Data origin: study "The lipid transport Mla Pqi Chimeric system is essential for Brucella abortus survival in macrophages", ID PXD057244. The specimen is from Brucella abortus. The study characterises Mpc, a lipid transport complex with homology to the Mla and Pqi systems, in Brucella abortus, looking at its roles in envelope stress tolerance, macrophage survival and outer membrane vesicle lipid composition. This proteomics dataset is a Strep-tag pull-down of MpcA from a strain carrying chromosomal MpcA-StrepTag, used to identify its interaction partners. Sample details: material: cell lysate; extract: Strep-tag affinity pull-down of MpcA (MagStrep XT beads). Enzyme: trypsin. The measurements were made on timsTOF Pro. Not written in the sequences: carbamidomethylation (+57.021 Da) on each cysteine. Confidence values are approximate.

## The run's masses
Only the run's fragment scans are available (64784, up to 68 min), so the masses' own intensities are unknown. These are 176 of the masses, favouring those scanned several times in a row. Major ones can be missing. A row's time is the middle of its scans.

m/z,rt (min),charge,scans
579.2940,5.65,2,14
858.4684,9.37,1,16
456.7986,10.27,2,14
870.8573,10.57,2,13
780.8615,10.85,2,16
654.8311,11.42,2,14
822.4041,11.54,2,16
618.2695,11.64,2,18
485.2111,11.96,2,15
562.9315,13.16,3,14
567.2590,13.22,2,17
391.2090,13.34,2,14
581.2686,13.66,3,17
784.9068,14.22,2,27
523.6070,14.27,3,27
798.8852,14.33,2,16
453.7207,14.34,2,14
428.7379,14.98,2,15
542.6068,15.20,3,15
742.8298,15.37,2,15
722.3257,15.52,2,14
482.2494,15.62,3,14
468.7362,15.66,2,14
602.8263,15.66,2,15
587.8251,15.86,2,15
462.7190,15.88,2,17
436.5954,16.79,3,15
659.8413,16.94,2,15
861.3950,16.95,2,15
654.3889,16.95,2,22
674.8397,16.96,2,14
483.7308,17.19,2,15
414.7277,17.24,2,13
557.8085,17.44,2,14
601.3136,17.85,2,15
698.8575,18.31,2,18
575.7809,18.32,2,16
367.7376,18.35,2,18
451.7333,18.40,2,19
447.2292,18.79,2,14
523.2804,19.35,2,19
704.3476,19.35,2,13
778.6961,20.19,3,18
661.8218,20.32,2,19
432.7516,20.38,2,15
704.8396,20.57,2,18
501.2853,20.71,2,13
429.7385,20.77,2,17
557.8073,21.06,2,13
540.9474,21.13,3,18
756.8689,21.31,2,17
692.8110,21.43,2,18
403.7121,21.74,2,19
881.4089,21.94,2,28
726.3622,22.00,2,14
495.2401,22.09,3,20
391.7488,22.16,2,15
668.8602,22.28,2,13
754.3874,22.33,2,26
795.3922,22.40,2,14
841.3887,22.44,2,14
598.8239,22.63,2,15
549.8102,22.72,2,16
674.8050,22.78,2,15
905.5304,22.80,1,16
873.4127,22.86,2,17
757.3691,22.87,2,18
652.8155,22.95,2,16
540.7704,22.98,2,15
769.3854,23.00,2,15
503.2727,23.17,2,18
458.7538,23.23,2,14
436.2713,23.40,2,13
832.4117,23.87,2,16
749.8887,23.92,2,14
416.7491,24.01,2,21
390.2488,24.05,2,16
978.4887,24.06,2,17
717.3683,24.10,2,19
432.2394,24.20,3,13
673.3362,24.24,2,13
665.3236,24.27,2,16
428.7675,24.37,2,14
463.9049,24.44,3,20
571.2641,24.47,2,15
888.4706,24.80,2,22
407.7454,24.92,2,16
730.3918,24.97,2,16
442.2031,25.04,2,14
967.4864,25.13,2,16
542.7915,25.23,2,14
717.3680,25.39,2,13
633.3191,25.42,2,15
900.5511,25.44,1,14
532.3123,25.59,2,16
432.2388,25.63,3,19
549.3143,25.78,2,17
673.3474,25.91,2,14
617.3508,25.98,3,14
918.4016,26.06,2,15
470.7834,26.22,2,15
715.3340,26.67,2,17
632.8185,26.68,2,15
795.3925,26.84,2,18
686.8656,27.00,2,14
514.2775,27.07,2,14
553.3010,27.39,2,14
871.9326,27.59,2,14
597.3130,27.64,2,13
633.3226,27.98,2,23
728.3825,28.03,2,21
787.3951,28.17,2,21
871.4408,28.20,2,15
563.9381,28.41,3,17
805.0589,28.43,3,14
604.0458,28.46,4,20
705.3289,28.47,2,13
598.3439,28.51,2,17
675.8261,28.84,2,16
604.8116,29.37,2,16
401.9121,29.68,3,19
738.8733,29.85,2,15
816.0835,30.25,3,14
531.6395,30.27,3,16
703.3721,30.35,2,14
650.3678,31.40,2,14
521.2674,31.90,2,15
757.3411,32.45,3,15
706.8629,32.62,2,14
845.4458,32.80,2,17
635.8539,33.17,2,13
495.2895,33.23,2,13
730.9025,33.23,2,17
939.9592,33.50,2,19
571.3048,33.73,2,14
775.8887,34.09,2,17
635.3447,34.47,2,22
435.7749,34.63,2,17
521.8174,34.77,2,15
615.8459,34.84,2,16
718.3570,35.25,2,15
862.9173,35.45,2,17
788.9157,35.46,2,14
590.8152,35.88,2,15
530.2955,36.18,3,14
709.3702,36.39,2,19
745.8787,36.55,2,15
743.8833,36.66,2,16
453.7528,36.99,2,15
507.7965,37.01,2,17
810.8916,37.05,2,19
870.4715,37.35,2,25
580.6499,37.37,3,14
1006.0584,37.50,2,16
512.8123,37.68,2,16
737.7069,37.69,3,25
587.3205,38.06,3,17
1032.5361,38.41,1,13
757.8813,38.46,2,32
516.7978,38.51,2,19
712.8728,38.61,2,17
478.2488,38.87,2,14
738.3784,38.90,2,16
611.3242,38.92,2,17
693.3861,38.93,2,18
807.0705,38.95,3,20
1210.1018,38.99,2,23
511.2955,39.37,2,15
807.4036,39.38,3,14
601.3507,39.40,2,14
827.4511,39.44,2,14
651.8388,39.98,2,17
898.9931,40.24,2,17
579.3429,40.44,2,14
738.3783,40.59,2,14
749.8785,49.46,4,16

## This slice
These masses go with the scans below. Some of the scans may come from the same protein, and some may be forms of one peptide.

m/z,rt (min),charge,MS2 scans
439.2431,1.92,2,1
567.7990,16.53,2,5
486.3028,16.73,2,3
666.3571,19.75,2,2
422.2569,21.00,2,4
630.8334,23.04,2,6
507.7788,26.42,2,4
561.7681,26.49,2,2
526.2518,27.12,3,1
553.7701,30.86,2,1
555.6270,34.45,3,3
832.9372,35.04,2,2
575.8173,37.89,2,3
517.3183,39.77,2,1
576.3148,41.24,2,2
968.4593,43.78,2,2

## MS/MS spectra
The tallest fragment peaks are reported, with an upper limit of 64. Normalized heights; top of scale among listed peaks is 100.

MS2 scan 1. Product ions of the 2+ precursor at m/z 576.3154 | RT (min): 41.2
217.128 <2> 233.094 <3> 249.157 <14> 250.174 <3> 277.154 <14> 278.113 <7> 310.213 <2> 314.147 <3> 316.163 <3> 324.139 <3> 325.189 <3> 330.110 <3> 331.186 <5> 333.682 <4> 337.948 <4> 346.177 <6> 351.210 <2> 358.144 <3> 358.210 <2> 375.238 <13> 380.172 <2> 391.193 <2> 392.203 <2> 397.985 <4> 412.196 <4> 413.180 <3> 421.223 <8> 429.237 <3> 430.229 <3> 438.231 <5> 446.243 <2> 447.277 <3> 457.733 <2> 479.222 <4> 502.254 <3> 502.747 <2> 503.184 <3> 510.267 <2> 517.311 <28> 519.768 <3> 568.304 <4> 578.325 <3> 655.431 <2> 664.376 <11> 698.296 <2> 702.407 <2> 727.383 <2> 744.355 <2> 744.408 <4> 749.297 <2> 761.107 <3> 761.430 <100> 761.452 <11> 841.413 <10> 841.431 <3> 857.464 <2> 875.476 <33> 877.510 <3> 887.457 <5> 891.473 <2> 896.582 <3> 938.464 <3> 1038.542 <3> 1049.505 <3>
Potential peptides:
1. IYNPFAASLR 0.99
Source protein: ABC transporter, periplasmic substrate-binding protein, hypothetical (BruAb1_0010, Q57G01)
Explained peaks: a2 at 249.157 | b2 at 277.154 | int YN at 278.113 | int PFA at 316.163 | y3-NH3 at 358.210 | y3 at 375.238 | b3 at 391.193 | y4-NH3 at 429.237 | y5 at 517.311 | y9²⁺ at 519.768 | y6 at 664.376 | y7-NH3 at 744.408 | y7 at 761.430 | y8-H2O at 857.464 | y8 at 875.476 | y9 at 1038.542

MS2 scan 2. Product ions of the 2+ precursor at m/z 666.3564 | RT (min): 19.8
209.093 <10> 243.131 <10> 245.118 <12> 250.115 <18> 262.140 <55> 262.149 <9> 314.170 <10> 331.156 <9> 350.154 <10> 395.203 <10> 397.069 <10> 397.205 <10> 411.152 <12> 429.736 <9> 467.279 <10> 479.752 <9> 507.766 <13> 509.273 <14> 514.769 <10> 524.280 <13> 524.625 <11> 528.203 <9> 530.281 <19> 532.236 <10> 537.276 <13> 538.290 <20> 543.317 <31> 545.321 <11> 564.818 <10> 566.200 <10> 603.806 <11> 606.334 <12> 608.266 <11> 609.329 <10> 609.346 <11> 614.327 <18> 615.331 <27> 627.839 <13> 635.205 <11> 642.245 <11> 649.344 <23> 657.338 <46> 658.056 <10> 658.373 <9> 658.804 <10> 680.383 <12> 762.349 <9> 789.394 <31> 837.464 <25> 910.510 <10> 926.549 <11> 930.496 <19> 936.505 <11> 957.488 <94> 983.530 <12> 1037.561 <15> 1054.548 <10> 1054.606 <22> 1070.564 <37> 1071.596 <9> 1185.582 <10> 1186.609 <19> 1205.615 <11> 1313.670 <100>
Potential peptides:
1. NYAGIRNPAIDK 0.98
Source protein: ABC transporter, periplasmic substrate-binding protein, hypothetical (BruAb1_0010, Q57G01)
Explained peaks: a2 at 250.115 | y2 at 262.140 | b7²⁺ at 395.203 | int PAID at 397.205 | y5 at 543.317 | y11²⁺ at 609.329 | b6-H2O at 657.338 | b7 at 789.394 | y8 at 926.549 | b9 at 957.488 | y10-NH3 at 1037.561 | y10 at 1054.606 | b10 at 1070.564 | b11 at 1185.582

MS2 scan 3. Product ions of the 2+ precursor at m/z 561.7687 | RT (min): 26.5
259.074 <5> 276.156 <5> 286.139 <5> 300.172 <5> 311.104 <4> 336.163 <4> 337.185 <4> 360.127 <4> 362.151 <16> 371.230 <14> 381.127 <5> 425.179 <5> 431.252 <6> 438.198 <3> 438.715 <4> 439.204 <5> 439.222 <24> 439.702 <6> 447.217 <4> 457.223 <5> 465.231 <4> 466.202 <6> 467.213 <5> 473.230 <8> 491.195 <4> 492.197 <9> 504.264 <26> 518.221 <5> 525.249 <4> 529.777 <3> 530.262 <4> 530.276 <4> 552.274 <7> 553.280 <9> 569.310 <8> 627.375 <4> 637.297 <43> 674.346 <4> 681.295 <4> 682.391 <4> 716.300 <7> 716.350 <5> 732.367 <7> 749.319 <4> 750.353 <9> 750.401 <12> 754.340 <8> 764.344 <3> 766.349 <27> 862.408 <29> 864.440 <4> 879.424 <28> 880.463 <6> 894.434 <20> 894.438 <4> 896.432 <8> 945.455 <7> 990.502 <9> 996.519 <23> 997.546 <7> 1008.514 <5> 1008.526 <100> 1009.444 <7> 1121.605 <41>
Potential peptides:
1. LM[Oxidation]FYNQYK 0.90
Source protein: ABC transporter, periplasmic substrate-binding protein, hypothetical (BruAb1_0010, Q57G01)
Explained peaks: y4 at 552.274 | y6 at 862.408 | y7 at 1009.444

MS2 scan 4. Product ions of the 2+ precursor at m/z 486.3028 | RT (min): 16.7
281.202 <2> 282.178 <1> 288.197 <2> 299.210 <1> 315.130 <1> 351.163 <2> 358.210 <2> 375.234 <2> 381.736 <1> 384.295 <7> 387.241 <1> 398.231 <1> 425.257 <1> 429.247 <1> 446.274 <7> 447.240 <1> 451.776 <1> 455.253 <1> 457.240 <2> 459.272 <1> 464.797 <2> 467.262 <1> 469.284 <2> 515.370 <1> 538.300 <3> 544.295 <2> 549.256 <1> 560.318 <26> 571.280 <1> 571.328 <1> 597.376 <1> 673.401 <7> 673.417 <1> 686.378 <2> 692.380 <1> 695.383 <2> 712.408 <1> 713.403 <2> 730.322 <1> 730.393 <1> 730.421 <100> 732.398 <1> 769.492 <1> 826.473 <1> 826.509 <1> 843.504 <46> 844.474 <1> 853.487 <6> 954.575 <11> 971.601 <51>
Potential peptides:
1. KIGINATVR 0.99
Source protein: ABC transporter, periplasmic substrate-binding protein, hypothetical (BruAb1_0010, Q57G01)
Explained peaks: b3-H2O at 281.202 | b3-NH3 at 282.178 | b3 at 299.210 | y3-NH3 at 358.210 | y3 at 375.234 | y4-NH3 at 429.247 | y4 at 446.274 | y5 at 560.318 | b6 at 597.376 | y6 at 673.401 | y7-H2O at 712.408 | y7-NH3 at 713.403 | y7 at 730.421 | y8-NH3 at 826.473 | y8 at 843.504 | precursor at 971.601

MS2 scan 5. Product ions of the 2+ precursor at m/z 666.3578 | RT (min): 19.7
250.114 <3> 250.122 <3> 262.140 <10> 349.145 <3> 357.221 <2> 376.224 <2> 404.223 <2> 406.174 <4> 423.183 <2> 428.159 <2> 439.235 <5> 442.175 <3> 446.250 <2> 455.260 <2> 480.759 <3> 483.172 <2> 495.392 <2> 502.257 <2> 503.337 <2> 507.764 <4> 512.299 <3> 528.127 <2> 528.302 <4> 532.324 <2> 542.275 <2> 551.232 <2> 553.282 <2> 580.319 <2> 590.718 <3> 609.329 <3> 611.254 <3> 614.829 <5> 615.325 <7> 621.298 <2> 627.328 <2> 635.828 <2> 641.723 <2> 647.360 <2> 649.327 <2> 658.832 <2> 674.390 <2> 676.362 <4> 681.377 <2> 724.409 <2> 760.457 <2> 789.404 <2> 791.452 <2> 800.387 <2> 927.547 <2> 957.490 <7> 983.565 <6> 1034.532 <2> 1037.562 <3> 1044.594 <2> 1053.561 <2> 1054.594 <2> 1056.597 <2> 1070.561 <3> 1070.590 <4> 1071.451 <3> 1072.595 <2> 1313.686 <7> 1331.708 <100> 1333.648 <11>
The same precursor as scan 2 and at about the same time. Recurring here: scan 2's b7, b9, b10, y2, y10 and y11²⁺.
Potential peptides:
1. NYAGIRNPAIDK 0.99
Source protein: ABC transporter, periplasmic substrate-binding protein, hypothetical (BruAb1_0010, Q57G01)
Explained peaks: a2 at 250.122 | y2 at 262.140 | b3 at 349.145 | b4 at 406.174 | y8-NH3²⁺ at 455.260 | y11²⁺ at 609.329 | b7 at 789.404 | b9 at 957.490 | y9 at 983.565 | y10-NH3 at 1037.562 | b10-NH3 at 1053.561 | y10 at 1054.594 | b10 at 1070.561 | precursor at 1331.708

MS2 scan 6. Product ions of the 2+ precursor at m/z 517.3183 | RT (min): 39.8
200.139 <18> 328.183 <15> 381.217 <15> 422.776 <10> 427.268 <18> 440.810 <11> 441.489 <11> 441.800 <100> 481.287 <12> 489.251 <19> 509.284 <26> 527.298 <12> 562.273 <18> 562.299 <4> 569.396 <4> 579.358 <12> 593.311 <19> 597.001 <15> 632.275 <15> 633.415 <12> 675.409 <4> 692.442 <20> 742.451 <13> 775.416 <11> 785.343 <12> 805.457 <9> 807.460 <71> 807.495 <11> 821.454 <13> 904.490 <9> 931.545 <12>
Potential peptides:
1. LIDLVVYAK 0.99
Source protein: ABC transporter, periplasmic substrate-binding protein, hypothetical (BruAb1_0010, Q57G01)
Explained peaks: y2-H2O at 200.139 | y3 at 381.217 | y5 at 579.358 | y6-NH3 at 675.409 | y6 at 692.442 | y7 at 807.460

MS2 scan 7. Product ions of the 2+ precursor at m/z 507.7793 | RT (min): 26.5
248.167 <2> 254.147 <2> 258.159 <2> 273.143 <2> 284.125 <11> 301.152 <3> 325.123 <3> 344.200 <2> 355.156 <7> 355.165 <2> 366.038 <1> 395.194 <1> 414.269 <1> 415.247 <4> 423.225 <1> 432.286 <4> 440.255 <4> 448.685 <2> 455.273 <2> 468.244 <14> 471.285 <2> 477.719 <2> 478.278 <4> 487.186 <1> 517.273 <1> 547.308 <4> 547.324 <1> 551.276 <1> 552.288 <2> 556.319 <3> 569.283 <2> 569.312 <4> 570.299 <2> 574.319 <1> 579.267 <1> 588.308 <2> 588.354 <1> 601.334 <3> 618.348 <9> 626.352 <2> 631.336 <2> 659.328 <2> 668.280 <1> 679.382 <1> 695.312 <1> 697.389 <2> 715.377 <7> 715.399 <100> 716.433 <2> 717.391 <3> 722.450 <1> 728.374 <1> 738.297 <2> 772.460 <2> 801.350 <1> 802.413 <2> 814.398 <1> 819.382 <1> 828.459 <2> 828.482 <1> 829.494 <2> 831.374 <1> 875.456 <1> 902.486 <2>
Potential peptides:
1. DALPADALTK 0.99
Source protein: ABC transporter, periplasmic substrate-binding protein, hypothetical (BruAb1_0010, Q57G01)
Explained peaks: int PAD at 284.125 | y4-H2O at 414.269 | y4 at 432.286 | b5 at 468.244 | y5 at 547.308 | y6 at 618.348 | y7-H2O at 697.389 | y7 at 715.399 | y8 at 828.482

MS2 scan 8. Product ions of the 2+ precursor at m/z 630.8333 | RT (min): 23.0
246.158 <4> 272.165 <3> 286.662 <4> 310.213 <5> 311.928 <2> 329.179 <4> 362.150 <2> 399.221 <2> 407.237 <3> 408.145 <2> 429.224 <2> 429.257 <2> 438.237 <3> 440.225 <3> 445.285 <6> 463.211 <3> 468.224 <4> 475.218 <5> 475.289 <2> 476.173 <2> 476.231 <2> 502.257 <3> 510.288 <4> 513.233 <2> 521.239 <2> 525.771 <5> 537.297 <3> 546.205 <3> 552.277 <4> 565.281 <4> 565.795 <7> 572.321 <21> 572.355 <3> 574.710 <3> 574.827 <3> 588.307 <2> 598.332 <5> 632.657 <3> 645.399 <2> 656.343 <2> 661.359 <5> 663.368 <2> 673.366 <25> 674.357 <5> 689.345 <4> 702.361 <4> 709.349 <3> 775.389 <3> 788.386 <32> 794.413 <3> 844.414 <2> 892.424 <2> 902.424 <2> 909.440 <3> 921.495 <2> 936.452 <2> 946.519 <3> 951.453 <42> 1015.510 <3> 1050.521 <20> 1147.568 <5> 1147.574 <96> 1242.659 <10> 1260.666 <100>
Potential peptides:
1. LPVYDTPQATR 0.98
Source protein: ABC transporter, periplasmic substrate-binding protein, hypothetical (BruAb1_0010, Q57G01)
Explained peaks: y5²⁺ at 286.662 | b3 at 310.213 | int PVYD at 475.218 | y8²⁺ at 476.231 | y9²⁺ at 525.771 | y10-H2O²⁺ at 565.281 | y5 at 572.321 | b5 at 588.307 | y6-NH3 at 656.343 | a6 at 661.359 | y6 at 673.366 | b6 at 689.345 | y7 at 788.386 | y8 at 951.453 | y9 at 1050.521 | y10 at 1147.574 | precursor at 1260.666

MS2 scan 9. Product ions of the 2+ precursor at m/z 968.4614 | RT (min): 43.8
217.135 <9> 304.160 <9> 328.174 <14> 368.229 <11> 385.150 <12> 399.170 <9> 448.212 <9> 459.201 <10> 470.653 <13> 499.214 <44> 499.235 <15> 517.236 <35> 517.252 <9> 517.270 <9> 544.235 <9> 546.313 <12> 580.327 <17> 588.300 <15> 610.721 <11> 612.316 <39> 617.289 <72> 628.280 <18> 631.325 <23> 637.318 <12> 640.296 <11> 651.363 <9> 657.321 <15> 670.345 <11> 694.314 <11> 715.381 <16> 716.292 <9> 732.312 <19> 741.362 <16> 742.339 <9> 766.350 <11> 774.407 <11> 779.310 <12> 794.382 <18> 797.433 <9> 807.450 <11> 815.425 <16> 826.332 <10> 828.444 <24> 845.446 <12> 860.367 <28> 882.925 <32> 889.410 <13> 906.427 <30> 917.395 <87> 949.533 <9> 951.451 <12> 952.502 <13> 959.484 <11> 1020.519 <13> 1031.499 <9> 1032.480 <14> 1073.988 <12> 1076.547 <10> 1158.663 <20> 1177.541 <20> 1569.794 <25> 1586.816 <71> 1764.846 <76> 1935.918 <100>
Potential peptides:
1. GNPFTIEFLGQDPTDER 0.99
Source protein: ABC transporter, periplasmic substrate-binding protein, hypothetical (BruAb1_0010, Q57G01)
Explained peaks: y2 at 304.160 | b4-NH3 at 399.170 | y8²⁺ at 459.201 | b5-H2O at 499.235 | b5 at 517.236 | int PFTIE at 588.300 | b6-H2O at 612.316 | y5 at 617.289 | y6 at 732.312 | b7-H2O at 741.362 | b7-NH3 at 742.339 | y7 at 860.367 | y15²⁺ at 882.925 | b8-NH3 at 889.410 | b8 at 906.427 | y8 at 917.395 | b10 at 1076.547 | y10 at 1177.541 | y15 at 1764.846

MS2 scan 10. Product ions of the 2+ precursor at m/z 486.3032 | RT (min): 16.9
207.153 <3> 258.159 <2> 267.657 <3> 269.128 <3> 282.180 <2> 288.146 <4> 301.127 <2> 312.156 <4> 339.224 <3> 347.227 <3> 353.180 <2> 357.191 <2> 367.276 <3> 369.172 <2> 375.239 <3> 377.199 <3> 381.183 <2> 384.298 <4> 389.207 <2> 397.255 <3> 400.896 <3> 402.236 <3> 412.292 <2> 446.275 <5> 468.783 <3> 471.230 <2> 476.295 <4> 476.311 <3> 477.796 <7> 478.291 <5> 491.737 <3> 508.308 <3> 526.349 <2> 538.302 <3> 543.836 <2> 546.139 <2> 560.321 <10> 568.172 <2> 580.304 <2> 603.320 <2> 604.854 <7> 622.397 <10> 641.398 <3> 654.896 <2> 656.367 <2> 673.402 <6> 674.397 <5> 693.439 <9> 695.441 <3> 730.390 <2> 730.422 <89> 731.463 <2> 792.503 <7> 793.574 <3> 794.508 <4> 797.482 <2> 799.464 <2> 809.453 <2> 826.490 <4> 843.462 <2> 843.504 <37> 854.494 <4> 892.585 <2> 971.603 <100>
Same precursor as scan 4 and at about the same time. The peaks in common include scan 4's y3, y4, y5, y6, y7 and y8.
Potential peptides:
1. KIGINATVR 0.99
Source protein: ABC transporter, periplasmic substrate-binding protein, hypothetical (BruAb1_0010, Q57G01)
Explained peaks: b3-NH3 at 282.180 | y3 at 375.239 | a4 at 384.298 | b4 at 412.292 | y4 at 446.275 | precursor-NH3²⁺ at 477.796 | y5 at 560.321 | y6-NH3 at 656.367 | y6 at 673.402 | y7 at 730.422 | b8 at 797.482 | y8-NH3 at 826.490 | y8 at 843.504 | precursor at 971.603

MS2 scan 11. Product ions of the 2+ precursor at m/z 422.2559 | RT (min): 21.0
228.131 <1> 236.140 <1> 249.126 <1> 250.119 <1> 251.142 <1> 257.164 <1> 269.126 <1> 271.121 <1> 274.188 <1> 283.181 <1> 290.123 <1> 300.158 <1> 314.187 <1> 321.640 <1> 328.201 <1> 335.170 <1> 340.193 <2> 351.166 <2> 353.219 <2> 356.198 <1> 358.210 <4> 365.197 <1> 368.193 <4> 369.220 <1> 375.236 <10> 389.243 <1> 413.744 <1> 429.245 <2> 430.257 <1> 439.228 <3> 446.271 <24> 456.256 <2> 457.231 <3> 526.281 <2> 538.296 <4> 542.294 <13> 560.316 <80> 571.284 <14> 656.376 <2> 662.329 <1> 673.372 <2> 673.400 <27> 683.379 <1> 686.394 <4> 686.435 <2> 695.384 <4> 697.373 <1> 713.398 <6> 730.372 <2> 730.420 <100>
Against scan 4, the neutral mass is about 128.09 Da lighter. Recurring here: scan 4's y3, y4, y5, y6 and y7.
Potential peptides:
1. IGINATVR 0.99
Source protein: ABC transporter, periplasmic substrate-binding protein, hypothetical (BruAb1_0010, Q57G01)
Explained peaks: y2-NH3 at 257.164 | y2 at 274.188 | y6-H2O²⁺ at 328.201 | y3-NH3 at 358.210 | y3 at 375.236 | precursor-NH3²⁺ at 413.744 | y4-NH3 at 429.245 | y4 at 446.271 | y5 at 560.316 | y6-NH3 at 656.376 | y6 at 673.400 | y7-NH3 at 713.398 | y7 at 730.420

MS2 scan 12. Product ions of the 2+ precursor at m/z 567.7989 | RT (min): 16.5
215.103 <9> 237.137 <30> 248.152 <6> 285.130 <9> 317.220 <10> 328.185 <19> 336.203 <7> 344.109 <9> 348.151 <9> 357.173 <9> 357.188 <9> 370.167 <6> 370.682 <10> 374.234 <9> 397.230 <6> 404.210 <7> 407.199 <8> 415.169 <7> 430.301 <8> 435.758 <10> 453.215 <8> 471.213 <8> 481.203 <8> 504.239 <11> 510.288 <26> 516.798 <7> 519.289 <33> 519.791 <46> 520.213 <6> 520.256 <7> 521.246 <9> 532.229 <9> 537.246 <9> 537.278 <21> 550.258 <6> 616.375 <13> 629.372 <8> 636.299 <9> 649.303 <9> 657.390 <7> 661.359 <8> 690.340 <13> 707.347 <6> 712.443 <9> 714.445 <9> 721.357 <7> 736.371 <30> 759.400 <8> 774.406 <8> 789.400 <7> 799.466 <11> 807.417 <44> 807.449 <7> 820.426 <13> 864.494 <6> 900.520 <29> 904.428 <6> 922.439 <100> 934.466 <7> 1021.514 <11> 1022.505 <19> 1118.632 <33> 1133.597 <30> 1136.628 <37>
Potential peptides:
1. IVDAAQYQAR 0.99
Source protein: ABC transporter, periplasmic substrate-binding protein, hypothetical (BruAb1_0010, Q57G01)
Explained peaks: b3 at 328.185 | y3-NH3 at 357.188 | y7²⁺ at 404.210 | y8-NH3²⁺ at 453.215 | y4-NH3 at 520.256 | y4 at 537.278 | y6 at 736.371 | y7 at 807.417 | y8-H2O at 904.428 | y8 at 922.439 | y9 at 1021.514

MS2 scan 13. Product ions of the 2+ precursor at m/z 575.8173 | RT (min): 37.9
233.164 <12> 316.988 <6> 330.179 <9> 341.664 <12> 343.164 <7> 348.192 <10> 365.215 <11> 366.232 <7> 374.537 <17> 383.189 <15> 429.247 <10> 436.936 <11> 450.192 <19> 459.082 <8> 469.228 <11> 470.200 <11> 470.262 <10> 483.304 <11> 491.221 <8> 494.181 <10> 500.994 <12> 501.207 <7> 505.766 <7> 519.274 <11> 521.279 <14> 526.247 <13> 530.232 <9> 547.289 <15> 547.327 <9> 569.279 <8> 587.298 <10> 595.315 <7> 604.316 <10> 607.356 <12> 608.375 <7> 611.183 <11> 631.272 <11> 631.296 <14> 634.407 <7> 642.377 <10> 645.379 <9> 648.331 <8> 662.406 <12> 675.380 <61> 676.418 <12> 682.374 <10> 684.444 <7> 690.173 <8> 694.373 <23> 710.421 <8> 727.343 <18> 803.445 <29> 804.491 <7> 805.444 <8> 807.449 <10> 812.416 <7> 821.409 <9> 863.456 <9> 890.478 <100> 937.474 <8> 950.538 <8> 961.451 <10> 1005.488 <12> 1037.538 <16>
Potential peptides:
1. LFSQAGWTLK 0.99
Source protein: ABC transporter, periplasmic substrate-binding protein, hypothetical (BruAb1_0010, Q57G01)
Explained peaks: a2 at 233.164 | b3-H2O at 330.179 | b3 at 348.192 | y9²⁺ at 519.274 | b5 at 547.289 | y4 at 547.327 | b6 at 604.316 | y6 at 675.380 | y7 at 803.445 | y8 at 890.478 | y9 at 1037.538

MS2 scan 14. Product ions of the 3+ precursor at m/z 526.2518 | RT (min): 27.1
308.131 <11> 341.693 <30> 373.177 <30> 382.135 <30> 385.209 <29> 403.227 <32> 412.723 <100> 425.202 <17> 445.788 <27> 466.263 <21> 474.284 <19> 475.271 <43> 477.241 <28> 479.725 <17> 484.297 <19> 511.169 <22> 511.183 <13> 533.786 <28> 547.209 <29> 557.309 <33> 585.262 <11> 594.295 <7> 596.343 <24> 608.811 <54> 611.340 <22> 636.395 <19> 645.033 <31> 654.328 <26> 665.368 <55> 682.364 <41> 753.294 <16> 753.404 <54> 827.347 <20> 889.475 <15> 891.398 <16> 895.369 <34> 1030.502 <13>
Potential peptides:
1. DHEELEAAAHALDR 0.99
Source protein: ABC transporter, periplasmic substrate-binding protein, hypothetical (BruAb1_0010, Q57G01)
Explained peaks: b3 at 382.135 | int LEAA at 385.209 | y3 at 403.227 | y8²⁺ at 412.723 | y9²⁺ at 477.241 | b4 at 511.183 | y10²⁺ at 533.786 | y5-NH3 at 594.295 | y6 at 682.364 | b6 at 753.294 | y7 at 753.404 | b8 at 895.369

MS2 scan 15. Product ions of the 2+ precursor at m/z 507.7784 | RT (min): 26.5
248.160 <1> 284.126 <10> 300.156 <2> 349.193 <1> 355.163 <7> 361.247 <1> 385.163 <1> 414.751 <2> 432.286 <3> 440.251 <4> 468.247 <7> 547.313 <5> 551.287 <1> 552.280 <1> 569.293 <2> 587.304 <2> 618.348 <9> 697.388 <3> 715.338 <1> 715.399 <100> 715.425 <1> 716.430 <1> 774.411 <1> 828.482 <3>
Same precursor as scan 7 and at about the same time. The peaks in common include that scan's b5, y4, y5, y6, y7 and y8.
Potential peptides:
1. DALPADALTK 0.99
Source protein: ABC transporter, periplasmic substrate-binding protein, hypothetical (BruAb1_0010, Q57G01)
Explained peaks: y2 at 248.160 | int PAD at 284.126 | b3 at 300.156 | y7-H2O²⁺ at 349.193 | int PADA at 355.163 | y3 at 361.247 | y8²⁺ at 414.751 | y4 at 432.286 | a5 at 440.251 | b5 at 468.247 | y5 at 547.313 | int PADALT at 569.293 | y6 at 618.348 | y7-H2O at 697.388 | y7 at 715.399 | y8 at 828.482

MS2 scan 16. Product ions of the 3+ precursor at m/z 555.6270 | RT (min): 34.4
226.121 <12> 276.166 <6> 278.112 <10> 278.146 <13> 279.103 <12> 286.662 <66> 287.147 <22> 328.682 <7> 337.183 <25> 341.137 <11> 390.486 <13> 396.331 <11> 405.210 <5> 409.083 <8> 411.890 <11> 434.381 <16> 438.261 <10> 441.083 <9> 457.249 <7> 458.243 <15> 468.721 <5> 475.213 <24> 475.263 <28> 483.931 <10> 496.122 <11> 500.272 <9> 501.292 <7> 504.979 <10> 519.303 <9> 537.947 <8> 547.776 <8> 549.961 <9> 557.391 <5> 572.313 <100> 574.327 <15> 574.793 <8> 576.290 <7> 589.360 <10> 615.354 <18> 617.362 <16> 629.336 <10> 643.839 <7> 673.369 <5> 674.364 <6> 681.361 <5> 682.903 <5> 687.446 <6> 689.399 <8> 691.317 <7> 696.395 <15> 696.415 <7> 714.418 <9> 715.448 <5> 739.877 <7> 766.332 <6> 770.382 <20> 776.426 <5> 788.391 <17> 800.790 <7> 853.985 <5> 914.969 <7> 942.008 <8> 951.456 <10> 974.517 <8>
Compared with scan 8, the neutral mass is about 404.21 Da heavier. Shared peaks include scan 8's y5, y5²⁺, y6, y7 and y8. Moved by the same mass: that scan's b3 to 714.418 (b6 here).
Potential peptides:
1. EFKLPVYDTPQATR 0.99
Source protein: ABC transporter, periplasmic substrate-binding protein, hypothetical (BruAb1_0010, Q57G01)
Explained peaks: int PQ at 226.121 | y2 at 276.166 | y5-NH3²⁺ at 278.146 | y5²⁺ at 286.662 | y6²⁺ at 337.183 | b3 at 405.210 | y4-H2O at 457.249 | y4-NH3 at 458.243 | y4 at 475.263 | y5 at 572.313 | b5 at 615.354 | y6 at 673.369 | b6-H2O at 696.415 | b6 at 714.418 | y7-H2O at 770.382 | y7 at 788.391 | y8 at 951.456

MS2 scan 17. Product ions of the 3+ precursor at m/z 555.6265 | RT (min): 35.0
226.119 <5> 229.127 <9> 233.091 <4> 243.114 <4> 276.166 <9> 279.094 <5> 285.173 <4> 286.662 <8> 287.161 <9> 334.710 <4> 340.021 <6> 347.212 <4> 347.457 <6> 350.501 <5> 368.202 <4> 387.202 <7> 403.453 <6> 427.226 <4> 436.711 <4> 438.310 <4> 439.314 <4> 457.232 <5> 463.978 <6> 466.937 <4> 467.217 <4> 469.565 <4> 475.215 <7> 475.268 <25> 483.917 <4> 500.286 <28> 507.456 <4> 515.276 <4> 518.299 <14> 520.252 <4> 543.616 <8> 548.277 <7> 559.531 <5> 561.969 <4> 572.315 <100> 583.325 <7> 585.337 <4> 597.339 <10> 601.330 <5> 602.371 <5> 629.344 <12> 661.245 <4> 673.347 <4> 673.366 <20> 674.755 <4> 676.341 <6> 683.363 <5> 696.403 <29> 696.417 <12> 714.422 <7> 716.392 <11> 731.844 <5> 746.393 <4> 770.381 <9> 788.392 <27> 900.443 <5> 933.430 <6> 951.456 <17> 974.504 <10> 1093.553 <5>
Same precursor as scan 16. Shared peaks include scan 16's b6, y2, y4, y5, y5²⁺, y6, y7 and y8.
Potential peptides:
1. EFKLPVYDTPQATR 0.99
Source protein: ABC transporter, periplasmic substrate-binding protein, hypothetical (BruAb1_0010, Q57G01)
Explained peaks: int PQ at 226.119 | y4-H2O²⁺ at 229.127 | y2 at 276.166 | y5²⁺ at 286.662 | b3-H2O at 387.202 | int KLPV at 438.310 | y4 at 475.268 | b4-H2O at 500.286 | b4 at 518.299 | y5 at 572.315 | b5-H2O at 597.339 | y6 at 673.366 | b6-H2O at 696.403 | b6 at 714.422 | y7-H2O at 770.381 | y7 at 788.392 | y8 at 951.456 | b8-H2O at 974.504 | b9 at 1093.553

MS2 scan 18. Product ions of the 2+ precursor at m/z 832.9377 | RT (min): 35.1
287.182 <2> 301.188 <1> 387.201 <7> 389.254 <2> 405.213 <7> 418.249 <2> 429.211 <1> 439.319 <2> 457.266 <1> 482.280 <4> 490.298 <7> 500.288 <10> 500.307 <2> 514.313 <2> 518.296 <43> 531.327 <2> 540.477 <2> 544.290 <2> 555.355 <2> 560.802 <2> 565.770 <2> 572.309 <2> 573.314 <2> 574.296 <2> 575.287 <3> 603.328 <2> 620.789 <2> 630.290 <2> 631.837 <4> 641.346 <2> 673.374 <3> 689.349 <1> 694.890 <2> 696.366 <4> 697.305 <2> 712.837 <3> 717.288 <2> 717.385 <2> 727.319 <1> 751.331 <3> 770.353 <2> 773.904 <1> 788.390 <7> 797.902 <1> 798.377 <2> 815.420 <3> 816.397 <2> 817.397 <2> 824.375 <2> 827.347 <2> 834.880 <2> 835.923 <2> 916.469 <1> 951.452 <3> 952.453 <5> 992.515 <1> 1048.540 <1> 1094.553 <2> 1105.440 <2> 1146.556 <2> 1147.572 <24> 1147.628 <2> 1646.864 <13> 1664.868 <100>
The same neutral mass as scan 16, in a different charge state. Shared peaks include scan 16's b3, y5, y6, y7 and y8.
Potential peptides:
1. EFKLPVYDTPQATR 0.99
Source protein: ABC transporter, periplasmic substrate-binding protein, hypothetical (BruAb1_0010, Q57G01)
Explained peaks: b3-H2O at 387.201 | int FKL at 389.254 | b3 at 405.213 | a4 at 490.298 | b4-H2O at 500.288 | b4 at 518.296 | y10-NH3²⁺ at 565.770 | y5 at 572.309 | y10²⁺ at 574.296 | y6 at 673.374 | y12²⁺ at 694.890 | y7 at 788.390 | y8 at 951.452 | b8 at 992.515 | y10 at 1147.572 | precursor at 1664.868

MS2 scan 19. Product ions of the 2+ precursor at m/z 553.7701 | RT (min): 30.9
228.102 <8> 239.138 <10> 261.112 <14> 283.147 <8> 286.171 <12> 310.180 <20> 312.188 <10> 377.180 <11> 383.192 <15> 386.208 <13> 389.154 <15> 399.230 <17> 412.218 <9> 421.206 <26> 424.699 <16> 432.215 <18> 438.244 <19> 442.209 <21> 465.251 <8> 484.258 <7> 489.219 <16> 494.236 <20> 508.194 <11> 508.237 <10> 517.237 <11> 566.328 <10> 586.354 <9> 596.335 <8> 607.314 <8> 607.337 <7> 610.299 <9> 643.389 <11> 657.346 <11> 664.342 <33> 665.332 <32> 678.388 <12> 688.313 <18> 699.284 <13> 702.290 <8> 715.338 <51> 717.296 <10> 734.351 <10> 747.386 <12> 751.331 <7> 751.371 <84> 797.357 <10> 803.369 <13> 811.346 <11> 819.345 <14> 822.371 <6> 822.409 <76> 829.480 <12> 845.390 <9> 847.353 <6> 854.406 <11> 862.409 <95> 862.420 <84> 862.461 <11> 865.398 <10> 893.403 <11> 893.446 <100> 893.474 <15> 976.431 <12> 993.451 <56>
Potential peptides:
1. LMFYNQYK 0.95
Source protein: ABC transporter, periplasmic substrate-binding protein, hypothetical (BruAb1_0010, Q57G01)
Explained peaks: y2 at 310.180 | y3-NH3 at 421.206 | y5 at 715.338 | b6 at 797.357 | y6-NH3 at 845.390 | y6 at 862.409 | y7-NH3 at 976.431 | y7 at 993.451
Apparently also in the isolation window: TLAASGIGDFR (2+), giving y4 at 494.236 | y6 at 664.342 | y7 at 751.371 | y8 at 822.409 | y9 at 893.446

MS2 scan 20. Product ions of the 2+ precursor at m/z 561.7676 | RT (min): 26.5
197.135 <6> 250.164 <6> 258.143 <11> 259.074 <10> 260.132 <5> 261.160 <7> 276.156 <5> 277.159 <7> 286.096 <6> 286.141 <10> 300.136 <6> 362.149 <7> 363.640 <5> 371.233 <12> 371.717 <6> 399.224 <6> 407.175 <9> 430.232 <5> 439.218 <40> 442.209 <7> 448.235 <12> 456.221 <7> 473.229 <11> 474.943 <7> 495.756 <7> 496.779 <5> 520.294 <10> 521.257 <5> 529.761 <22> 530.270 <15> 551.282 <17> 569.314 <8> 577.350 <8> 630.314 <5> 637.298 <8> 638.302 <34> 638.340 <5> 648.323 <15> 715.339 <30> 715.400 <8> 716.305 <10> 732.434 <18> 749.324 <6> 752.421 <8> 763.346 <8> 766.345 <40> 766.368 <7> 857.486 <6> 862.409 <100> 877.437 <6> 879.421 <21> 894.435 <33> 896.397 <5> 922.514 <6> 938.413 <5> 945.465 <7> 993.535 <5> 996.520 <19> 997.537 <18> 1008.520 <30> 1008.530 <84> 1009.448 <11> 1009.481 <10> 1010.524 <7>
Against scan 19, the neutral mass is about 16.00 Da heavier. Shared peaks include scan 19's y5 and y6. Shifted by that mass: that scan's y7 to 1009.448.
Potential peptides:
1. LM[Oxidation]FYNQYK 0.90
Source protein: ABC transporter, periplasmic substrate-binding protein, hypothetical (BruAb1_0010, Q57G01)
Explained peaks: y5 at 715.339 | y6 at 862.409 | y7 at 1009.448

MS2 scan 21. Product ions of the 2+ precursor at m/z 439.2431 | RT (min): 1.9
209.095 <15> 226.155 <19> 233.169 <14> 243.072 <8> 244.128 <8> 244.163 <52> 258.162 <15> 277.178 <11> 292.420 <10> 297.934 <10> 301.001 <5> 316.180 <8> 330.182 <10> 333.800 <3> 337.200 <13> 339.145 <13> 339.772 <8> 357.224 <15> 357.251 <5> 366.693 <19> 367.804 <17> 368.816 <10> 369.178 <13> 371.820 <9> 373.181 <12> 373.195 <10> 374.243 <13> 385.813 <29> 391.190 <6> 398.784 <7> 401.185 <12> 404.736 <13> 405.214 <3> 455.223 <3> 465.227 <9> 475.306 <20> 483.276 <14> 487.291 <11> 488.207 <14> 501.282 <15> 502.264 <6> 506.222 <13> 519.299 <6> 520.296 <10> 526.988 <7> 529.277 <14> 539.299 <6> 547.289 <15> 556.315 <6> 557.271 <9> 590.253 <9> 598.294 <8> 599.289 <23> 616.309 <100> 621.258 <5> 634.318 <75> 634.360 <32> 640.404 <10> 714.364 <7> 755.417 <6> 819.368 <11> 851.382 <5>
Potential peptides:
1. DKFKDPK 0.95
Source protein: ABC transporter, periplasmic substrate-binding protein, hypothetical (BruAb1_0010, Q57G01)
Explained peaks: y2-H2O at 226.155 | b2 at 244.128 | y2 at 244.163 | b3-H2O at 373.181 | b3 at 391.190 | y4 at 487.291 | b4-H2O at 501.282 | b4-NH3 at 502.264 | b4 at 519.299 | b5-H2O at 616.309 | b5 at 634.318 | y5 at 634.360

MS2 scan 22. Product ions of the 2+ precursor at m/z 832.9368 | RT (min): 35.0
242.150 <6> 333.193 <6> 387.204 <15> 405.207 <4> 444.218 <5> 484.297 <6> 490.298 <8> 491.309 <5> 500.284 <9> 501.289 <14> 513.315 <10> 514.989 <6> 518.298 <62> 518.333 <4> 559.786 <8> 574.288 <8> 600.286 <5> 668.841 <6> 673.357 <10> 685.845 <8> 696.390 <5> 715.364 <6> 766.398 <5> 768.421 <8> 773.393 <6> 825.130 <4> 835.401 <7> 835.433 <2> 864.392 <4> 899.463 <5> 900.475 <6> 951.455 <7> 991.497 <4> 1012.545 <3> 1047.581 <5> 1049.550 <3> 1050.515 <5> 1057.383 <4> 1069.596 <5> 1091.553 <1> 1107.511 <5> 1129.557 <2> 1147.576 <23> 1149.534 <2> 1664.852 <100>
Same neutral mass as scan 16, in a different charge state. The peaks in common include that scan's b3, y6 and y8.
Potential peptides:
1. EFKLPVYDTPQATR 0.90
Source protein: ABC transporter, periplasmic substrate-binding protein, hypothetical (BruAb1_0010, Q57G01)
Explained peaks: b3-H2O at 387.204 | b3 at 405.207 | a4 at 490.298 | b4-H2O at 500.284 | b4 at 518.298 | y10²⁺ at 574.288 | y6 at 673.357 | y13²⁺ at 768.421 | y8 at 951.455 | y9 at 1050.515 | y10-H2O at 1129.557 | y10 at 1147.576 | precursor at 1664.852

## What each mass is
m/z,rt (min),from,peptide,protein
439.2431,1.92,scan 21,DKFKDPK,"ABC transporter, periplasmic substrate-binding protein, hypothetical (Q57G01)"
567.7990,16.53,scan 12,IVDAAQYQAR,"ABC transporter, periplasmic substrate-binding protein, hypothetical (Q57G01)"
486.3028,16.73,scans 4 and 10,KIGINATVR,"ABC transporter, periplasmic substrate-binding protein, hypothetical (Q57G01)"
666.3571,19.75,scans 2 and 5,NYAGIRNPAIDK,"ABC transporter, periplasmic substrate-binding protein, hypothetical (Q57G01)"
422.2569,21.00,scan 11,IGINATVR,"ABC transporter, periplasmic substrate-binding protein, hypothetical (Q57G01)"
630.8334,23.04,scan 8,LPVYDTPQATR,"ABC transporter, periplasmic substrate-binding protein, hypothetical (Q57G01)"
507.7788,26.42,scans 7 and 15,DALPADALTK,"ABC transporter, periplasmic substrate-binding protein, hypothetical (Q57G01)"
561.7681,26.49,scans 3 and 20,LM[Oxidation]FYNQYK,"ABC transporter, periplasmic substrate-binding protein, hypothetical (Q57G01)"
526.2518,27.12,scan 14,DHEELEAAAHALDR,"ABC transporter, periplasmic substrate-binding protein, hypothetical (Q57G01)"
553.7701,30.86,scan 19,LMFYNQYK,"ABC transporter, periplasmic substrate-binding protein, hypothetical (Q57G01)"
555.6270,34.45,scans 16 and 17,EFKLPVYDTPQATR,"ABC transporter, periplasmic substrate-binding protein, hypothetical (Q57G01)"
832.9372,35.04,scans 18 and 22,EFKLPVYDTPQATR,"ABC transporter, periplasmic substrate-binding protein, hypothetical (Q57G01)"
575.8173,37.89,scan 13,LFSQAGWTLK,"ABC transporter, periplasmic substrate-binding protein, hypothetical (Q57G01)"
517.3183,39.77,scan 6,LIDLVVYAK,"ABC transporter, periplasmic substrate-binding protein, hypothetical (Q57G01)"
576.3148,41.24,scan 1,IYNPFAASLR,"ABC transporter, periplasmic substrate-binding protein, hypothetical (Q57G01)"
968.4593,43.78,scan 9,GNPFTIEFLGQDPTDER,"ABC transporter, periplasmic substrate-binding protein, hypothetical (Q57G01)"

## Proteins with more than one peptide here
- Scans 1, 2, 3, 4, 5, 6, 7, 8, 9, 10, 11, 12, 13, 14, 15, 16, 17, 18, 19, 20, 21 and 22: 14 peptides of ABC transporter, periplasmic substrate-binding protein, hypothetical (BruAb1_0010, Q57G01). These scans cover residues 337-343, 360-367, 397-420, 429-438, 447-492 and 531-565 of its 622 residues.